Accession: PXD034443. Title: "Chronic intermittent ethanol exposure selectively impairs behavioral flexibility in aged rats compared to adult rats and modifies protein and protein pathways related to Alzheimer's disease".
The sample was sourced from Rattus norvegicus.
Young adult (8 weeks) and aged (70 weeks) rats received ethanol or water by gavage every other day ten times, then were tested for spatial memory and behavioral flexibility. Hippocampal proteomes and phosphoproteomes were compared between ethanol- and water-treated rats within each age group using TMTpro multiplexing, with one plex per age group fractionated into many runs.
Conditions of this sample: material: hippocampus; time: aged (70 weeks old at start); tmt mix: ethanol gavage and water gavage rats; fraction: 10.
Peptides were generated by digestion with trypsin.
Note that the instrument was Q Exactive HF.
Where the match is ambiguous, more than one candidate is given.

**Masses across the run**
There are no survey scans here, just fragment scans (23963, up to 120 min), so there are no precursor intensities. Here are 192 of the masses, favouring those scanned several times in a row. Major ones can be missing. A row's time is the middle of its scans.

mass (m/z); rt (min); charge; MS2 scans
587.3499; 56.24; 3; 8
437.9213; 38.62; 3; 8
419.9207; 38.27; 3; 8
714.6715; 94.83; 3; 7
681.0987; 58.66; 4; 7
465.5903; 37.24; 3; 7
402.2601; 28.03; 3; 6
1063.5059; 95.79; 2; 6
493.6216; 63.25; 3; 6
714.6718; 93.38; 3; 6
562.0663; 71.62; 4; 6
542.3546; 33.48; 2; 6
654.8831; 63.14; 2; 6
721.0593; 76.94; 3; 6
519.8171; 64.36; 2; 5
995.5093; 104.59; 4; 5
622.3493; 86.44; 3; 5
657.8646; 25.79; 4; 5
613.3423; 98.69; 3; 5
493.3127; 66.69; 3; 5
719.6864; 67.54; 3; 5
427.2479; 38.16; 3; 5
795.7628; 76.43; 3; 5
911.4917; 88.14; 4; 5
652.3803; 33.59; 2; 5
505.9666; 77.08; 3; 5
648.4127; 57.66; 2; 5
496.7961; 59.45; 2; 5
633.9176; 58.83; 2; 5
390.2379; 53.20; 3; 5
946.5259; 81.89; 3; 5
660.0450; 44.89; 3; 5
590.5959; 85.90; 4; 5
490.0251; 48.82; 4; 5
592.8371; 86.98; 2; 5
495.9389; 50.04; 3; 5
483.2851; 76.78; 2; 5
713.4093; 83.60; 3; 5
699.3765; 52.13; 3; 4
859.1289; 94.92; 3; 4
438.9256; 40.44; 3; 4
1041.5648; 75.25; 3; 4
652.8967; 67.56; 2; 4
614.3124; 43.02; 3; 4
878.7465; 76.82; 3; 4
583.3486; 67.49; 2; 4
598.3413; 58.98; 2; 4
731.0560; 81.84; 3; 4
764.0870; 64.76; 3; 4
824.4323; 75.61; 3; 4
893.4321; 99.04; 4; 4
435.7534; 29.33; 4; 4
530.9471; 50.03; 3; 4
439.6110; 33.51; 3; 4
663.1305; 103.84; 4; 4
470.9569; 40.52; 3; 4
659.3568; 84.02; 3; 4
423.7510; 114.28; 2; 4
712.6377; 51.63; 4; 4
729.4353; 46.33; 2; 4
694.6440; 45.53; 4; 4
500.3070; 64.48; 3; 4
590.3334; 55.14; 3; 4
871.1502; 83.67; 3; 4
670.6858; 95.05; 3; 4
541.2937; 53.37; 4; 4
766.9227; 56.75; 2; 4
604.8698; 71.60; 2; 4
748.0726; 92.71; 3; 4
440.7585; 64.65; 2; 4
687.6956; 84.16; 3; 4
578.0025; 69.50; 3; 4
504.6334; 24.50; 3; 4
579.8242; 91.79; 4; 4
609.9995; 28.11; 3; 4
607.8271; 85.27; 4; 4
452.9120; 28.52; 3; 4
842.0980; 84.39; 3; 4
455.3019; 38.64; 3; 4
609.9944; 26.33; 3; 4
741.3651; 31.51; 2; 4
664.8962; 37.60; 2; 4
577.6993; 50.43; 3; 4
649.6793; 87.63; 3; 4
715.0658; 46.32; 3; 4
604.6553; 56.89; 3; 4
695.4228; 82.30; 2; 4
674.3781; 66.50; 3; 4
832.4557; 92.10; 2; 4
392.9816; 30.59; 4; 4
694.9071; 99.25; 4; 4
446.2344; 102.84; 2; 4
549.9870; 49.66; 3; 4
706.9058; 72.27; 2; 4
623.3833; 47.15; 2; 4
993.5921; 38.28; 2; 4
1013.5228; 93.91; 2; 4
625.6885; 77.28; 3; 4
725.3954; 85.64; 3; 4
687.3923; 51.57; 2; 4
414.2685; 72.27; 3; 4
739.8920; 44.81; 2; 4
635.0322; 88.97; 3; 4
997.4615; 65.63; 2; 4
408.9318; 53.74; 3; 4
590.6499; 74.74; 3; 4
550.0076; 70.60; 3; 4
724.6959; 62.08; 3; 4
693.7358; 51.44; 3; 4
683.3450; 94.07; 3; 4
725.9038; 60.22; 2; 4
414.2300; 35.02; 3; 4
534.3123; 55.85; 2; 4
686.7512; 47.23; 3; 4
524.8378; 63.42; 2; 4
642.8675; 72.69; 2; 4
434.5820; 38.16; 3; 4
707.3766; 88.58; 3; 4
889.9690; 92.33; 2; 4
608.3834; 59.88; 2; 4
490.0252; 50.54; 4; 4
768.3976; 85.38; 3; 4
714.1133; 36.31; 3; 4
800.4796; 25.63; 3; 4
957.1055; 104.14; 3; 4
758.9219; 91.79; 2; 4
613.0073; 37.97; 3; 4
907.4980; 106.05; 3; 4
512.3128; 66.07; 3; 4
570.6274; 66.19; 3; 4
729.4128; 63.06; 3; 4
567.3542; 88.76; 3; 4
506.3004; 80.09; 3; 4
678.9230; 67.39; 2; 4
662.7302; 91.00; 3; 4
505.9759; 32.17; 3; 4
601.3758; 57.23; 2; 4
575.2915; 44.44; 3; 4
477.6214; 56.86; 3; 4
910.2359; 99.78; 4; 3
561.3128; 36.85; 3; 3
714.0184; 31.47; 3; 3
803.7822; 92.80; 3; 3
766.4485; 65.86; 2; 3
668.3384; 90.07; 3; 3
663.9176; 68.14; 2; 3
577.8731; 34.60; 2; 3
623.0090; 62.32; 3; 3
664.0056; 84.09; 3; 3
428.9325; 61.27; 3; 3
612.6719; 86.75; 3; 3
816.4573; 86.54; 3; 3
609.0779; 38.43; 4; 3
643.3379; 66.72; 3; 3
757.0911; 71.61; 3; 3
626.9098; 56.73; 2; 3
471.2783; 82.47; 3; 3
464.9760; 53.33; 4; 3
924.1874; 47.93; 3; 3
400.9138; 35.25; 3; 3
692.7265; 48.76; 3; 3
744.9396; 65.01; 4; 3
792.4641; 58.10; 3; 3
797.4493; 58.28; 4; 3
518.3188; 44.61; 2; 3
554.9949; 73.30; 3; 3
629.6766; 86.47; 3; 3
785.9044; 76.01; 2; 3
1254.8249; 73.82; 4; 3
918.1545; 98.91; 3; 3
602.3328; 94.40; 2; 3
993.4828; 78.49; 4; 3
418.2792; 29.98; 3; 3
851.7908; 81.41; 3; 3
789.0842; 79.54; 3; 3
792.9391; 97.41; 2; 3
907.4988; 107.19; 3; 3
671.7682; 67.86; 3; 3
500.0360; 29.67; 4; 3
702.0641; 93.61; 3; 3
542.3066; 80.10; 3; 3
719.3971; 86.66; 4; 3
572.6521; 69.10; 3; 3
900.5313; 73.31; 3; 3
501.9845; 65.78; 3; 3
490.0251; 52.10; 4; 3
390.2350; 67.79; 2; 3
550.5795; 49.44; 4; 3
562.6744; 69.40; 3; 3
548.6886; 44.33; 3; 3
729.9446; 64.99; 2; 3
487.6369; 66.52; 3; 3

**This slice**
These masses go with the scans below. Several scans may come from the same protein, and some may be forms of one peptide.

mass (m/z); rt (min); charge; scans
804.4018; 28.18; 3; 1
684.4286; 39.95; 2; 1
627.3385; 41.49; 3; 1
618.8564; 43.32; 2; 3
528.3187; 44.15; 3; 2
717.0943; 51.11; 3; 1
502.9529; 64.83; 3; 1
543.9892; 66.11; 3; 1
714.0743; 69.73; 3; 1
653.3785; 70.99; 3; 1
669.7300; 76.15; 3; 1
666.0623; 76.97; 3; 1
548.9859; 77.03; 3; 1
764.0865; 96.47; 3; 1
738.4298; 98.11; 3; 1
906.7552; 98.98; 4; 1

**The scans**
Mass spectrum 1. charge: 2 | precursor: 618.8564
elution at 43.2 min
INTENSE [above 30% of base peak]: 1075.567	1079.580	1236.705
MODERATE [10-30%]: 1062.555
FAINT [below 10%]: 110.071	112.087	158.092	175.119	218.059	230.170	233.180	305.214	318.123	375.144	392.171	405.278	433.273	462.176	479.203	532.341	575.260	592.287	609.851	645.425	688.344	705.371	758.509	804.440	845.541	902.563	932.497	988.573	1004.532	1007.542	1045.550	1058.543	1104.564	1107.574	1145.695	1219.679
Sequence: (tmtpro)-QVLLSGC(cam)R - 99%
Source protein: 1-phosphatidylinositol 4,5-bisphosphate phosphodiesterase beta-1 (Plcb1, P10687) (or a close relative)
Peak annotations: 112.087: immonium R-NH3, 158.092: y1-NH3+, 175.119: y1+, 305.214: intact tag, 318.123: y2-NH3+, 375.144: y3-NH3+, 392.171: y3+, 405.278: a1+, 433.273: b1+, 462.176: y4-NH3+, 479.203: y4+, 532.341: b2+, 575.260: y5-NH3+, 592.287: y5+, 609.851: prec-H2O++, 645.425: b3+, 688.344: y6-NH3+, 705.371: y6+, 758.509: b4+, 804.440: y7+, 845.541: b5+, 902.563: b6+, 1236.705: prec+

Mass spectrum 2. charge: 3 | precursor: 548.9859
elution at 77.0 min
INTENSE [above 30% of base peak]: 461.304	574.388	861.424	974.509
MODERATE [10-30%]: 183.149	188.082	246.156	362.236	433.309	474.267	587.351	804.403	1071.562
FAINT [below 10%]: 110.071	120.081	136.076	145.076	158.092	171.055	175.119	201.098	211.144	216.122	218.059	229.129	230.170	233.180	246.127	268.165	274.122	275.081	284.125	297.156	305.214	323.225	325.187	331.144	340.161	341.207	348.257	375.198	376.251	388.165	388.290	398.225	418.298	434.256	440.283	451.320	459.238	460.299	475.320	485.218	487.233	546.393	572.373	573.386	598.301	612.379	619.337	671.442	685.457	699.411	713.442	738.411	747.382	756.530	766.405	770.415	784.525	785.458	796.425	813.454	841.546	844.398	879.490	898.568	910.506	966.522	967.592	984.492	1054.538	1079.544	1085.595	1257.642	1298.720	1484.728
Sequence: (tmtpro)-GVIPLGGC(cam)LVEAR - 99%
Source protein: Pleckstrin homology domain-containing family D member 1 (Plekhd1, B1WBU8)
Peak annotations: 158.092: y1-NH3+, 175.119: y1+, 183.149: IP-CO internal, 211.144: IP internal, 218.059: GC(cam) internal, 229.129: y2-NH3+, 246.127: C(cam)L-CO internal, 246.156: y2+, 268.165: PLG internal, 274.122: C(cam)L internal, 275.081: GGC(cam) internal, 305.214: intact tag, 325.187: PLGG internal, 331.144: GC(cam)L internal, 362.236: b1+, 375.198: y3+, 388.165: LGGC(cam) internal, 433.309: a2+, 461.304: b2+, 474.267: y4+, 485.218: PLGGC(cam) internal, 546.393: a3+, 574.388: b3+, 587.351: y5+, 598.301: PLGGC(cam)L internal, 671.442: b4+, 747.382: y6+, 756.530: a5+, 784.525: b5+, 804.403: y7+, 841.546: b6+, 844.398: y8-NH3+, 861.424: y8+, 898.568: b7+, 974.509: y9+, 1054.538: y10-NH3+, 1071.562: y10+

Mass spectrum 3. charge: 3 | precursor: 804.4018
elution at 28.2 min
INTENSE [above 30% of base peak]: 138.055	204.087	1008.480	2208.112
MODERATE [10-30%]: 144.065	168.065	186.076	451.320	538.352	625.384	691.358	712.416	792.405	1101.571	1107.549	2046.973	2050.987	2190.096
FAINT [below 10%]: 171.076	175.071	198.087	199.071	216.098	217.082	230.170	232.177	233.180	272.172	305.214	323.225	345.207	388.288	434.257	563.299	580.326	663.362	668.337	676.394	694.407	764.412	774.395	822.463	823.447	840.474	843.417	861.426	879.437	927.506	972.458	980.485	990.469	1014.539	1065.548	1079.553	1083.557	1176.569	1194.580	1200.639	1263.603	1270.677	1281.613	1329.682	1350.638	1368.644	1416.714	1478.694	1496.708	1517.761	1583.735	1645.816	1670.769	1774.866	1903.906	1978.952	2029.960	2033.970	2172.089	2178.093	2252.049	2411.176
Sequence: (tmtpro)-EEQTSEVSSSQSSSK(tmtpro) with O-linked sugar of composition HexNAc1 (+203.079 Da) (unlocalised) - 90%
Source protein: Trafficking protein particle complex subunit 12 (Trappc12, D3ZE49)
Peak annotations: 138.055: ox HexNAc fragment, 144.065: ox HexNAc fragment, 168.065: ox HexNAc-2H2O, 175.071: SS internal, 186.076: ox HexNAc-H2O, 198.087: SQ-H2O internal, 199.071: SE-H2O internal, 204.087: ox HexNAc, 216.098: SQ internal, 217.082: SE internal, 305.214: intact tag, 434.257: b1+, 451.320: y1+, 538.352: y2+, 563.299: b2+, 625.384: y3+, 663.362: a3+, 691.358: b3+, 694.407: y4-H2O+, 712.416: y4+, 764.412: a4+, 774.395: b4-H2O+, 792.405: b4+, 822.463: y5-H2O+, 823.447: y5-NH3+, 840.474: y5+, 861.426: b5-H2O+, 879.437: b5+, 927.506: y6+, 980.485: a6+, 990.469: b6-H2O+, 1008.480: b6+, 1014.539: y7+, 1079.553: a7+, 1083.557: y8-H2O+, 1101.571: y8+, 1107.549: b7+, 1176.569: b8-H2O+, 1194.580: b8+, 1200.639: y9+, 1263.603: b9-H2O+, 1281.613: b9+, 1329.682: y10+, 1350.638: b10-H2O+, 1368.644: b10+, 1416.714: y11+, 1478.694: b11-H2O+, 1496.708: b11+, 1517.761: y12+, 1583.735: b12+, 1645.816: y13+, 1670.769: b13+, 1774.866: y14+, 2208.112: Y0+, 2411.176: Y1+

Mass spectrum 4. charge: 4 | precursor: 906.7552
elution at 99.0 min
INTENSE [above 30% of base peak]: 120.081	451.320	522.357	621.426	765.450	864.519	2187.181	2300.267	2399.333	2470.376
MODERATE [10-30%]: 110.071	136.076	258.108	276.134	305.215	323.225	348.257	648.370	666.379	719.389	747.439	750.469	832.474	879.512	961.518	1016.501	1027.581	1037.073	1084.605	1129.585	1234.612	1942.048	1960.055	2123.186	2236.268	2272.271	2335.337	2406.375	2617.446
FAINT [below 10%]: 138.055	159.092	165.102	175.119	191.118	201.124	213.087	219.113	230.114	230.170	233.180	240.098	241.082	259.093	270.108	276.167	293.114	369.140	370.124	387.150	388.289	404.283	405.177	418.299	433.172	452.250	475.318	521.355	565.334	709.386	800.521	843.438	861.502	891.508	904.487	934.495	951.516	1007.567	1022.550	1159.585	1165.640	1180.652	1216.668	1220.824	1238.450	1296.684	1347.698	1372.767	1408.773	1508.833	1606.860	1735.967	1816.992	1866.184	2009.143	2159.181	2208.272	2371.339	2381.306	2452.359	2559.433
Sequence: (tmtpro)-M(ox)ITVVYGPDLVNISHLNLVAFQEEVAK(tmtpro) - 99%
Source protein: 1-phosphatidylinositol 4,5-bisphosphate phosphodiesterase beta-1 (Plcb1, P10687)
Peak annotations: 110.071: immonium H, 120.081: immonium F, 136.076: immonium Y, 191.118: AF-CO internal, 201.124: TV internal, 213.087: PD internal, 219.113: AF internal, 230.114: QE-CO internal, 240.098: QE-H2O internal, 241.082: EE-H2O internal, 258.108: QE internal, 259.093: EE internal, 270.108: GPD internal, 276.134: FQ internal, 305.215: intact tag, 369.140: QEE-H2O internal, 387.150: QEE internal, 405.177: FQE internal, 433.172: YGPD internal, 451.320: y1+, 452.250: b1+, 522.357: y2+, 565.334: b2+, 621.426: y3+, 648.370: b3-H2O+, 666.379: b3+, 747.439: b4-H2O+, 750.469: y4+, 765.450: b4+, 800.521: b5-CH4SO+, 861.502: y5-H2O+, 864.519: b5+, 879.512: y5+, 1007.567: y6+, 1027.581: b6+, 1037.073: b16++, 1084.605: b7+, 1296.684: b9+, 1508.833: b11+, 1735.967: b13+, 1942.048: b15-H2O+, 1960.055: b15+, 2009.143: b16-CH4SO+, 2123.186: b17-CH4SO+, 2159.181: a17+, 2187.181: b17+, 2236.268: b18-CH4SO+, 2272.271: a18+, 2300.267: b18+, 2335.337: b19-CH4SO+, 2371.339: a19+, 2381.306: b19-H2O+, 2399.333: b19+, 2406.375: b20-CH4SO+, 2452.359: b20-H2O+, 2470.376: b20+, 2617.446: b21+

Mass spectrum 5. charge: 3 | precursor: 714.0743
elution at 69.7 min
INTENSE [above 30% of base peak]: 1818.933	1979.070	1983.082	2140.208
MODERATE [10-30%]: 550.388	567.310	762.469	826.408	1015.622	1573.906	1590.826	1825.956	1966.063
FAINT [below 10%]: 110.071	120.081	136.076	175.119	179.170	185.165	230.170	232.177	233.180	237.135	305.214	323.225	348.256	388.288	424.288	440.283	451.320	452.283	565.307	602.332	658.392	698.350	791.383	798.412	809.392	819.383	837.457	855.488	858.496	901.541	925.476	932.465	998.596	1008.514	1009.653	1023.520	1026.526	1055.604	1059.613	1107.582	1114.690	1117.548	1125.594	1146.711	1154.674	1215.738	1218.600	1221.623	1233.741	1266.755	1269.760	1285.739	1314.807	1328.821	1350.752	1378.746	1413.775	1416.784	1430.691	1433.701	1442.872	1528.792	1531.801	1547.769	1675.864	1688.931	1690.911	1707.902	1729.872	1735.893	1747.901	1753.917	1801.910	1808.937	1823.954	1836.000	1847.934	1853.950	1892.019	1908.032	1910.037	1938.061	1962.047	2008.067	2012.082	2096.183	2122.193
Sequence: (tmtpro)-FDMQVTVPRPDVK(tmtpro) - 99%
Source protein: ATP-dependent zinc metalloprotease YME1L1 (Yme1l1, Q925S8)
Peak annotations: 120.081: immonium F, 305.214: intact tag, 424.288: a1+, 451.320: y1+, 452.283: b1+, 550.388: y2+, 565.307: PRPDV internal, 567.310: b2+, 698.350: b3+, 762.469: y4+, 798.412: a4+, 826.408: b4+, 901.541: y5-NH3+, 925.476: b5+, 998.596: y6-NH3+, 1008.514: b6-H2O+, 1015.622: y6+, 1026.526: b6+, 1107.582: b7-H2O+, 1114.690: y7+, 1125.594: b7+, 1215.738: y8+, 1314.807: y9+, 1350.752: a9+, 1378.746: b9+, 1442.872: y10+, 1573.906: y11+, 1590.826: b11+, 1688.931: y12+, 2140.208: prec+

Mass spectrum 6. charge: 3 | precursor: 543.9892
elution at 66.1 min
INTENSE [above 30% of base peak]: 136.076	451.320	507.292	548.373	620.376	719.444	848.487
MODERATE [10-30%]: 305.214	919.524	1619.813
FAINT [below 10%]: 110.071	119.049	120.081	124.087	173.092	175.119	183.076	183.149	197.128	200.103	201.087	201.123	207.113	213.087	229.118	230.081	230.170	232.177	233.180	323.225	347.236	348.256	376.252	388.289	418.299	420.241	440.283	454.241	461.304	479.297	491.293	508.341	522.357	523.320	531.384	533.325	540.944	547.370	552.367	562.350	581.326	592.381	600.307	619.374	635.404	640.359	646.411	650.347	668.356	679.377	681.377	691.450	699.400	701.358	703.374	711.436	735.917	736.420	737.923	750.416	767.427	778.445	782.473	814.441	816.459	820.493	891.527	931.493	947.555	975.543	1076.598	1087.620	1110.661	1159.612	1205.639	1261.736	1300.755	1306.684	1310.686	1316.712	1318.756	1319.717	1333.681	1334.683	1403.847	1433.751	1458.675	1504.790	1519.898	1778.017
Sequence: (tmtpro)-AMIVEAYPK(tmtpro) - 99%
Source protein: Trifunctional enzyme subunit beta, mitochondrial (Hadhb, Q60587)
Peak annotations: 136.076: immonium Y, 173.092: EA-CO internal, 183.076: EA-H2O internal, 201.087: EA internal, 201.123: VE-CO internal, 229.118: VE internal, 305.214: intact tag, 348.256: a1+, 376.252: b1+, 451.320: y1+, 479.297: a2+, 507.292: b2+, 548.373: y2+, 592.381: a3+, 620.376: b3+, 691.450: a4+, 711.436: y3+, 719.444: b4+, 782.473: y4+, 820.493: a5+, 848.487: b5+, 891.527: a6+, 919.524: b6+

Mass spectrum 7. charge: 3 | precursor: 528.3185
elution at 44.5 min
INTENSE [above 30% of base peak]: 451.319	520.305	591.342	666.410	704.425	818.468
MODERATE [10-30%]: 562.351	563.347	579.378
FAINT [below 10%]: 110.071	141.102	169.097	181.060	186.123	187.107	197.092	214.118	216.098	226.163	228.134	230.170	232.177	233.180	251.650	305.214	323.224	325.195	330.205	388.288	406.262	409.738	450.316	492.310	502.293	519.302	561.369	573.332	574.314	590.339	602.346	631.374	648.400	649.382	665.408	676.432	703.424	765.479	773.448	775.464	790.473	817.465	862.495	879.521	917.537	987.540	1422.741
Sequence: (tmtpro)-TNALNVSQK(tmtpro) - 99%
Source protein: BRISC and BRCA1-A complex member 1 (Babam1, Q5XIJ6)
Peak annotations: 169.097: VS-H2O internal, 186.123: NV-CO internal, 187.107: VS internal, 214.118: NV internal, 216.098: SQ internal, 226.163: y1++, 228.134: LN internal, 305.214: intact tag, 325.195: y3-NH3++, 406.262: b1+, 451.319: y1+, 492.310: a2+, 502.293: b2-H2O+, 520.305: b2+, 561.369: y2-H2O+, 562.351: y2-NH3+, 563.347: a3+, 573.332: b3-H2O+, 574.314: b3-NH3+, 579.378: y2+, 591.342: b3+, 648.400: y3-H2O+, 649.382: y3-NH3+, 666.410: y3+, 676.432: a4+, 704.425: b4+, 765.479: y4+, 790.473: a5+, 818.468: b5+, 862.495: y5-NH3+, 879.521: y5+, 917.537: b6+, 987.540: b7-NH3+

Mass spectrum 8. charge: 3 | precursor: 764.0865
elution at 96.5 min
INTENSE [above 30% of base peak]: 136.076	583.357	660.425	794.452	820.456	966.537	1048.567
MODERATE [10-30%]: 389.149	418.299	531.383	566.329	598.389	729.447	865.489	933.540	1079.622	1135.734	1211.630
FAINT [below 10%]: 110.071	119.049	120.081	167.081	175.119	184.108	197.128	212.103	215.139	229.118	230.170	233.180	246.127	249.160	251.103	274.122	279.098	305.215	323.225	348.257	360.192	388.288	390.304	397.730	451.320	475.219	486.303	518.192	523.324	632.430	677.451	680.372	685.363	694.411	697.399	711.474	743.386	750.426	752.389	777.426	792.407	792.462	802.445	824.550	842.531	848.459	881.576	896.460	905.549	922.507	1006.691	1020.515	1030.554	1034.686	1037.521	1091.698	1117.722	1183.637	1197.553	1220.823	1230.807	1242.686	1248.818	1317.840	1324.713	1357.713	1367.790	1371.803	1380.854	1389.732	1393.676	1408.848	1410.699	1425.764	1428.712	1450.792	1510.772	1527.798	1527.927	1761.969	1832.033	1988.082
Sequence: (tmtpro)-LLEC(cam)LDYLTAPNPPTIR - 99%
Source protein: E3 ubiquitin-protein ligase Midline-1 (Mid1, P82458)
Peak annotations: 136.076: immonium Y, 175.119: y1+, 184.108: PN-CO internal, 197.128: LT-H2O internal, 212.103: PN internal, 215.139: LT internal, 229.118: LD internal, 246.127: C(cam)L-CO internal, 251.103: DY-CO internal, 274.122: C(cam)L internal, 279.098: DY internal, 305.215: intact tag, 389.149: C(cam)LD internal, 390.304: a1+, 397.730: y7++, 418.299: b1+, 486.303: y4+, 518.192: EC(cam)LD internal, 531.383: b2+, 566.329: y5-NH3+, 583.357: y5+, 632.430: a3+, 660.425: b3+, 680.372: y6-NH3+, 697.399: y6+, 777.426: y7-NH3+, 792.462: a4+, 794.452: y7+, 802.445: b4-H2O+, 820.456: b4+, 848.459: y8-NH3+, 865.489: y8+, 905.549: a5+, 933.540: b5+, 966.537: y9+, 1030.554: b6-H2O+, 1048.567: b6+, 1079.622: y10+, 1183.637: a7+, 1211.630: b7+, 1242.686: y11+, 1324.713: b8+, 1357.713: y12+, 1425.764: b9+

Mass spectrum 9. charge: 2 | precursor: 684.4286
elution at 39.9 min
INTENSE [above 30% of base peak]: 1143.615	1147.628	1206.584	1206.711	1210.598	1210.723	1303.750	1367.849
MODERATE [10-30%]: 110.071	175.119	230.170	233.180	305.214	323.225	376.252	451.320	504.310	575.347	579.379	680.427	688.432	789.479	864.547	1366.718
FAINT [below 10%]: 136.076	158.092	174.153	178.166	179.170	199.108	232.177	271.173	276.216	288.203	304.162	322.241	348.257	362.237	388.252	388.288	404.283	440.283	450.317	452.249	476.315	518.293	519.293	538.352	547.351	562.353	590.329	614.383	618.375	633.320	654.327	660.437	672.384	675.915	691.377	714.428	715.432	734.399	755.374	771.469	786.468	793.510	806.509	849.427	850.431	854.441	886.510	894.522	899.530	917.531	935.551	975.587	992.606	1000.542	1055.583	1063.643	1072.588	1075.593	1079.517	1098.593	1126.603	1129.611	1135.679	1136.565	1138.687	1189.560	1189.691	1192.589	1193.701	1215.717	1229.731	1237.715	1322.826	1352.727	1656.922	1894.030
Sequence: (tmtpro)-AQALTQK(tmtpro) - 99%
Source protein: ATP-dependent zinc metalloprotease YME1L1 (Yme1l1, Q925S8)
Peak annotations: 305.214: intact tag, 348.257: a1+, 376.252: b1+, 388.252: y4-H2O++, 451.320: y1+, 476.315: a2+, 504.310: b2+, 547.351: a3+, 562.353: y2-NH3+, 575.347: b3+, 579.379: y2+, 660.437: a4+, 675.915: prec-NH3++, 680.427: y3+, 688.432: b4+, 771.469: b5-H2O+, 789.479: b5+, 793.510: y4+, 864.547: y5+, 899.530: b6-H2O+, 917.531: b6+, 975.587: y6-NH3+, 992.606: y6+, 1367.849: prec+

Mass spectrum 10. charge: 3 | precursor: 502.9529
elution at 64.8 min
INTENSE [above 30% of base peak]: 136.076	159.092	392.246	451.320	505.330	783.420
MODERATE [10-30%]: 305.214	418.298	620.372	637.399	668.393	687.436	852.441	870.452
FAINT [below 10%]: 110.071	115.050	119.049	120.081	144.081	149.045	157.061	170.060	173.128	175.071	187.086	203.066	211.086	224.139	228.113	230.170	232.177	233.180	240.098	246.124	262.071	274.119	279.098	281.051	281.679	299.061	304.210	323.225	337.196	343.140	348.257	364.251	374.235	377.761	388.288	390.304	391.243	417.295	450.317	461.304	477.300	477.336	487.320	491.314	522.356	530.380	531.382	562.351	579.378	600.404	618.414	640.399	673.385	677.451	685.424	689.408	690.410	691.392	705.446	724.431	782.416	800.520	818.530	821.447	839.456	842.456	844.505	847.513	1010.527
Sequence: (tmtpro)-SLYDSWK(tmtpro) - 99%
Source protein: Glutamate carboxypeptidase 2 (Folh1, P70627)
Peak annotations: 136.076: immonium Y, 159.092: immonium W, 175.071: DS-CO internal, 203.066: DS internal, 246.124: SW-CO internal, 274.119: SW internal, 279.098: YD internal, 305.214: intact tag, 364.251: a1+, 392.246: b1+, 451.320: y1+, 477.336: a2+, 487.320: b2-H2O+, 505.330: b2+, 620.372: y2-NH3+, 637.399: y2+, 640.399: a3+, 668.393: b3+, 724.431: y3+, 783.420: b4+, 821.447: y4-H2O+, 839.456: y4+, 842.456: a5+, 852.441: b5-H2O+, 870.452: b5+

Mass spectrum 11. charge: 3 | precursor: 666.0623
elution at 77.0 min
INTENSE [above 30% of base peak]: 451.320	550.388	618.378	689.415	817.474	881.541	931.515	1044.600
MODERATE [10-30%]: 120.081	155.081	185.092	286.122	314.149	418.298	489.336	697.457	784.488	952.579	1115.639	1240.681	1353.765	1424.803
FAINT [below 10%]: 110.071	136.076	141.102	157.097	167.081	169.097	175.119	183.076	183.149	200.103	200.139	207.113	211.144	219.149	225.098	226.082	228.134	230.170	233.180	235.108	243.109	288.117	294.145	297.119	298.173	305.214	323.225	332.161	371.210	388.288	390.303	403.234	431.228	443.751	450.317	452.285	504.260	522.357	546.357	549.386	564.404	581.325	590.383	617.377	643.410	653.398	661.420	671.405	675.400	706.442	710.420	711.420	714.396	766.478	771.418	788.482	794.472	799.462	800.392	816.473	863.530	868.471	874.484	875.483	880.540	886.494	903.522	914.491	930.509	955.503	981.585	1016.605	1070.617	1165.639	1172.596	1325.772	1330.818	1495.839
Sequence: (tmtpro)-LAEAQNIAPSFVK(tmtpro) - 99%
Source protein: ATP-dependent zinc metalloprotease YME1L1 (Yme1l1, Q925S8)
Peak annotations: 120.081: immonium F, 141.102: AP-CO internal, 157.097: PS-CO internal, 167.081: PS-H2O internal, 169.097: AP internal, 185.092: PS internal, 200.103: AQ internal, 200.139: NI-CO internal, 207.113: SF-CO internal, 228.134: NI internal, 235.108: SF internal, 243.109: QN internal, 305.214: intact tag, 314.149: PSF-H2O internal, 332.161: PSF internal, 390.303: a1+, 418.298: b1+, 431.228: PSFV internal, 451.320: y1+, 489.336: b2+, 550.388: y2+, 590.383: a3+, 618.378: b3+, 661.420: a4+, 671.405: b4-H2O+, 689.415: b4+, 697.457: y3+, 766.478: y4-H2O+, 784.488: y4+, 799.462: b5-H2O+, 817.474: b5+, 863.530: y5-H2O+, 881.541: y5+, 903.522: a6+, 914.491: b6-NH3+, 931.515: b6+, 952.579: y6+, 1016.605: a7+, 1044.600: b7+, 1115.639: b8+

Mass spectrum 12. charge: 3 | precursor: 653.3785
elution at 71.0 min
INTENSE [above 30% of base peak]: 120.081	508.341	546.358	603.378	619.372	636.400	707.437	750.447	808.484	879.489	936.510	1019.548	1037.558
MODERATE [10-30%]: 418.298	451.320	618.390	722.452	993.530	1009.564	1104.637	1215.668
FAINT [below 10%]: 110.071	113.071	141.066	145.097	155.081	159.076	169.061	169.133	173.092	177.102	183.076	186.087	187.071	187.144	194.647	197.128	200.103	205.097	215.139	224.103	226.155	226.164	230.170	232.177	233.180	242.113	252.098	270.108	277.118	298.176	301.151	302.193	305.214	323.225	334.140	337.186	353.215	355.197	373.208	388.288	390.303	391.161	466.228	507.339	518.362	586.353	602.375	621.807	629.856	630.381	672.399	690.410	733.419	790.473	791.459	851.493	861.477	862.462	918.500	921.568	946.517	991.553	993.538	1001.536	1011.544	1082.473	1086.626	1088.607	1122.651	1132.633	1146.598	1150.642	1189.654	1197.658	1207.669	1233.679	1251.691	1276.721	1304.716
Sequence: (tmtpro)-LQGFEGTLTAQGK(tmtpro) - 99%
Source protein: Kalirin (Kalrn, P97924)
Peak annotations: 120.081: immonium F, 141.066: GT-H2O internal, 145.097: TA-CO internal, 155.081: TA-H2O internal, 159.076: GT internal, 169.061: EG-H2O internal, 173.092: TA internal, 177.102: GF-CO internal, 186.087: QG internal, 187.071: EG internal, 187.144: TL-CO internal, 197.128: TL-H2O internal, 200.103: AQ internal, 205.097: GF internal, 215.139: TL internal, 226.164: y1++, 277.118: FE internal, 301.151: TAQ internal, 305.214: intact tag, 334.140: GFE internal, 373.208: GTLT internal, 390.303: a1+, 391.161: GFEG internal, 418.298: b1+, 451.320: y1+, 508.341: y2+, 518.362: a2+, 546.358: b2+, 586.353: b3-NH3+, 603.378: b3+, 618.390: y3-H2O+, 619.372: y3-NH3+, 636.400: y3+, 690.410: y4-NH3+, 707.437: y4+, 722.452: a4+, 733.419: b4-NH3+, 750.447: b4+, 790.473: y5-H2O+, 791.459: y5-NH3+, 808.484: y5+, 851.493: a5+, 861.477: b5-H2O+, 862.462: b5-NH3+, 879.489: b5+, 918.500: b6-H2O+, 921.568: y6+, 936.510: b6+, 1009.564: a7+, 1019.548: b7-H2O+, 1037.558: b7+, 1122.651: a8+, 1132.633: b8-H2O+, 1150.642: b8+, 1233.679: b9-H2O+, 1251.691: b9+, 1304.716: b10-H2O+

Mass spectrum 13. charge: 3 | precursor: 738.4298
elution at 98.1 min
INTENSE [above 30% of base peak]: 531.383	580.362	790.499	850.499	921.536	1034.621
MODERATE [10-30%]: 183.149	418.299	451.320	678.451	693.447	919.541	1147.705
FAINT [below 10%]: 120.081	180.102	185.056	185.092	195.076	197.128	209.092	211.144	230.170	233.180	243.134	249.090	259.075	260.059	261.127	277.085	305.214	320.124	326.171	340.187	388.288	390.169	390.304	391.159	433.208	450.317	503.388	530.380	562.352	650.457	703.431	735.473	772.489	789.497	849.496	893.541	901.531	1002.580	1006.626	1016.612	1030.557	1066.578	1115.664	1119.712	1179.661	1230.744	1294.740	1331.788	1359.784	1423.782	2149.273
Sequence: (tmtpro)-LIFGDALLM(ox)EPLEK(tmtpro) - 99%
Source protein: 1-phosphatidylinositol 4,5-bisphosphate phosphodiesterase beta-1 (Plcb1, P10687)
Peak annotations: 120.081: immonium F, 183.149: PL-CO internal, 211.144: PL internal, 243.134: LE internal, 249.090: M(ox)E-CO internal, 259.075: M(ox)E-H2O internal, 261.127: LM(ox) internal, 277.085: M(ox)E internal, 305.214: intact tag, 320.124: FGD internal, 340.187: EPL internal, 390.169: LM(ox)E internal, 390.304: a1+, 391.159: FGDA internal, 418.299: b1+, 433.208: IFGD internal, 451.320: y1+, 503.388: a2+, 531.383: b2+, 562.352: y2-H2O+, 580.362: y2+, 650.457: a3+, 678.451: b3+, 693.447: y3+, 735.473: b4+, 772.489: y4-H2O+, 790.499: y4+, 850.499: b5+, 893.541: a6+, 901.531: y5-H2O+, 919.541: y5+, 921.536: b6+, 1002.580: y6-CH4SO+, 1006.626: a7+, 1016.612: b7-H2O+, 1034.621: b7+, 1066.578: y6+, 1115.664: y7-CH4SO+, 1119.712: a8+, 1147.705: b8+, 1179.661: y7+, 1230.744: b9-CH4SO+, 1294.740: b9+, 1359.784: b10-CH4SO+, 1423.782: b10+

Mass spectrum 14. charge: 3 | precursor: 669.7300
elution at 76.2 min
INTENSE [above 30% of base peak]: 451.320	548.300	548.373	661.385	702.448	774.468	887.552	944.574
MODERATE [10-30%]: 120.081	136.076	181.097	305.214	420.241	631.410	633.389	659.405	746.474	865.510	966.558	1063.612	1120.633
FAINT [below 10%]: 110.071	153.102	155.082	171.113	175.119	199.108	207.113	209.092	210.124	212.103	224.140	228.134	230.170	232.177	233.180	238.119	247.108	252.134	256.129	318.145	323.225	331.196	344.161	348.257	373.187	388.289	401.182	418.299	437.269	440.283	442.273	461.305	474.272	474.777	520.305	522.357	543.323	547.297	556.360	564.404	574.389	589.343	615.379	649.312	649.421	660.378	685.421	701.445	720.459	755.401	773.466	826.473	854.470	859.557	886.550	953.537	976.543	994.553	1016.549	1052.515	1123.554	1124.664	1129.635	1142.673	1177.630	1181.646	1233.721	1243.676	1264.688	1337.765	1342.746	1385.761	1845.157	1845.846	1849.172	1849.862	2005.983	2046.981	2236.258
Sequence: no confident match

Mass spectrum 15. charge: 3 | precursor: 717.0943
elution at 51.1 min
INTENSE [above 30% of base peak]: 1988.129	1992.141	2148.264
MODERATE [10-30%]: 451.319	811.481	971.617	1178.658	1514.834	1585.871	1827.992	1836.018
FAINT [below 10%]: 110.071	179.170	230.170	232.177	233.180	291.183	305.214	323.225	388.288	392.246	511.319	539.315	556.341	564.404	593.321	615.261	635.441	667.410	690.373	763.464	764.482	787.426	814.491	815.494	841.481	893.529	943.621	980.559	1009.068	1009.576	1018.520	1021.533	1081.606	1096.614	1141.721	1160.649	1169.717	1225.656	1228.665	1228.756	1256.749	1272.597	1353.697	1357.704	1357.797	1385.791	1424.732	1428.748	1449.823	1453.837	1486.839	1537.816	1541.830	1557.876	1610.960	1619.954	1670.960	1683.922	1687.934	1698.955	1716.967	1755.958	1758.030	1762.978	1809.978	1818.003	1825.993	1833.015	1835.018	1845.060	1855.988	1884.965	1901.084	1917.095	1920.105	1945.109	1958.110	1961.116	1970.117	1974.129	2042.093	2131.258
Sequence: (tmtpro)-SFK(tmtpro)PTSEEALK(tmtpro) - 99%
Source protein: Regulator of G-protein signaling 3 (Rgs3, P49797)
Peak annotations: 305.214: intact tag, 392.246: b1+, 451.319: y1+, 511.319: a2+, 539.315: b2+, 564.404: y2+, 615.261: PTSEEA internal, 635.441: y3+, 764.482: y4+, 893.529: y5+, 943.621: a3+, 971.617: b3+, 980.559: y6+, 1081.606: y7+, 1141.721: a5+, 1160.649: y8-H2O+, 1169.717: b5+, 1178.658: y8+, 1228.756: a6+, 1256.749: b6+, 1357.797: a7+, 1385.791: b7+, 1486.839: a8+, 1514.834: b8+, 1557.876: a9+, 1585.871: b9+, 1610.960: y9+, 1670.960: a10+, 1698.955: b10+, 1758.030: y10+

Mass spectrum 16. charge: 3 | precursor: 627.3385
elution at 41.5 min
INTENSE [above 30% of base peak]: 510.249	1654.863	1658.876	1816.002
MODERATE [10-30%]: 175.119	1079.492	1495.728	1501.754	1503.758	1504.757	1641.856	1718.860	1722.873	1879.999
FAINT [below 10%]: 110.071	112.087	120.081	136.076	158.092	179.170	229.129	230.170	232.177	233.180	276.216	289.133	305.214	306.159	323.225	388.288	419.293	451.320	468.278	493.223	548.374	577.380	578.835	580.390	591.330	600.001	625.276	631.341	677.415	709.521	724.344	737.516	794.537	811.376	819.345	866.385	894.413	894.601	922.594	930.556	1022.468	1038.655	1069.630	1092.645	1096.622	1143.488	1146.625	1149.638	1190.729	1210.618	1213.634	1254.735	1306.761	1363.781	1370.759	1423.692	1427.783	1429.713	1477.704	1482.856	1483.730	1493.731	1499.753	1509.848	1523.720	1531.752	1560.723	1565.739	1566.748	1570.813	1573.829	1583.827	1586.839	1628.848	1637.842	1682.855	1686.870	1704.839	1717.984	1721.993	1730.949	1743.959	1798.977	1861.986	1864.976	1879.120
Sequence: (tmtpro)-K(tmtpro)GQM(ox)SVDGFMR - 99%
Source protein: 1-phosphatidylinositol 4,5-bisphosphate phosphodiesterase beta-1 (Plcb1, P10687)
Peak annotations: 112.087: immonium R-NH3, 120.081: immonium F, 158.092: y1-NH3+, 175.119: y1+, 289.133: y2-NH3+, 305.214: intact tag, 306.159: y2+, 493.223: y4-NH3+, 510.249: y4+, 578.835: b5++, 625.276: y5+, 709.521: a1+, 724.344: y6+, 737.516: b1+, 794.537: b2+, 811.376: y7+, 894.413: y8-CH4SO+, 894.601: a3+, 922.594: b3+, 1022.468: y9-CH4SO+, 1069.630: b4+, 1079.492: y10-CH4SO+, 1143.488: y10+, 1306.761: b7-CH4SO+, 1363.781: b8-CH4SO+, 1370.759: b7+, 1427.783: b8+, 1879.999: prec+

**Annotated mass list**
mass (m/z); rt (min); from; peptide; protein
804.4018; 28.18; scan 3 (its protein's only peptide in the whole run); (tmtpro)-EEQTSEVSSSQSSSK(tmtpro) plus O-linked sugar of composition HexNAc1 (+203.079 Da), site not determined; Trappc12 (rests on one peptide)
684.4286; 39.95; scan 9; (tmtpro)-AQALTQK(tmtpro); Yme1l1
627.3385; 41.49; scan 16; (tmtpro)-K(tmtpro)GQM(ox)SVDGFMR; Plcb1
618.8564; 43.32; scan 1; (tmtpro)-QVLLSGC(cam)R; Plcb1 (or a close relative)
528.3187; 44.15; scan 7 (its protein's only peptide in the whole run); (tmtpro)-TNALNVSQK(tmtpro); Babam1 (rests on one peptide)
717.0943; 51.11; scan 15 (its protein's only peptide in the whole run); (tmtpro)-SFK(tmtpro)PTSEEALK(tmtpro); Rgs3 (rests on one peptide)
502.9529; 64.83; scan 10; (tmtpro)-SLYDSWK(tmtpro); Folh1
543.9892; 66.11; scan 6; (tmtpro)-AMIVEAYPK(tmtpro); Hadhb
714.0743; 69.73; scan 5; (tmtpro)-FDMQVTVPRPDVK(tmtpro); Yme1l1
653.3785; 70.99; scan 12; (tmtpro)-LQGFEGTLTAQGK(tmtpro); Kalrn
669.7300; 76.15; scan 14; unknown; -
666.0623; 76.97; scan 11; (tmtpro)-LAEAQNIAPSFVK(tmtpro); Yme1l1
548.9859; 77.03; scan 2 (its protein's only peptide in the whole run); (tmtpro)-GVIPLGGC(cam)LVEAR; Plekhd1 (rests on one peptide)
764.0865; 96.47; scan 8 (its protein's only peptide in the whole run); (tmtpro)-LLEC(cam)LDYLTAPNPPTIR; Mid1 (rests on one peptide)
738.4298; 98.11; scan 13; (tmtpro)-LIFGDALLM(ox)EPLEK(tmtpro); Plcb1
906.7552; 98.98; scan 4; (tmtpro)-M(ox)ITVVYGPDLVNISHLNLVAFQEEVAK(tmtpro); Plcb1

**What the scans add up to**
- Scans 1, 4, 13 and 16: 4 peptides of 1-phosphatidylinositol 4,5-bisphosphate phosphodiesterase beta-1 (Plcb1, P10687). These scans cover residues 102-128, 287-297, 351-358 and 430-443 of its 1216 residues. 1 of the peptides could also come from a close relative.
- Scans 5, 9 and 11: 3 peptides of ATP-dependent zinc metalloprotease YME1L1 (Yme1l1, Q925S8). These scans cover residues 167-179, 221-227 and 440-452 of its 715 residues.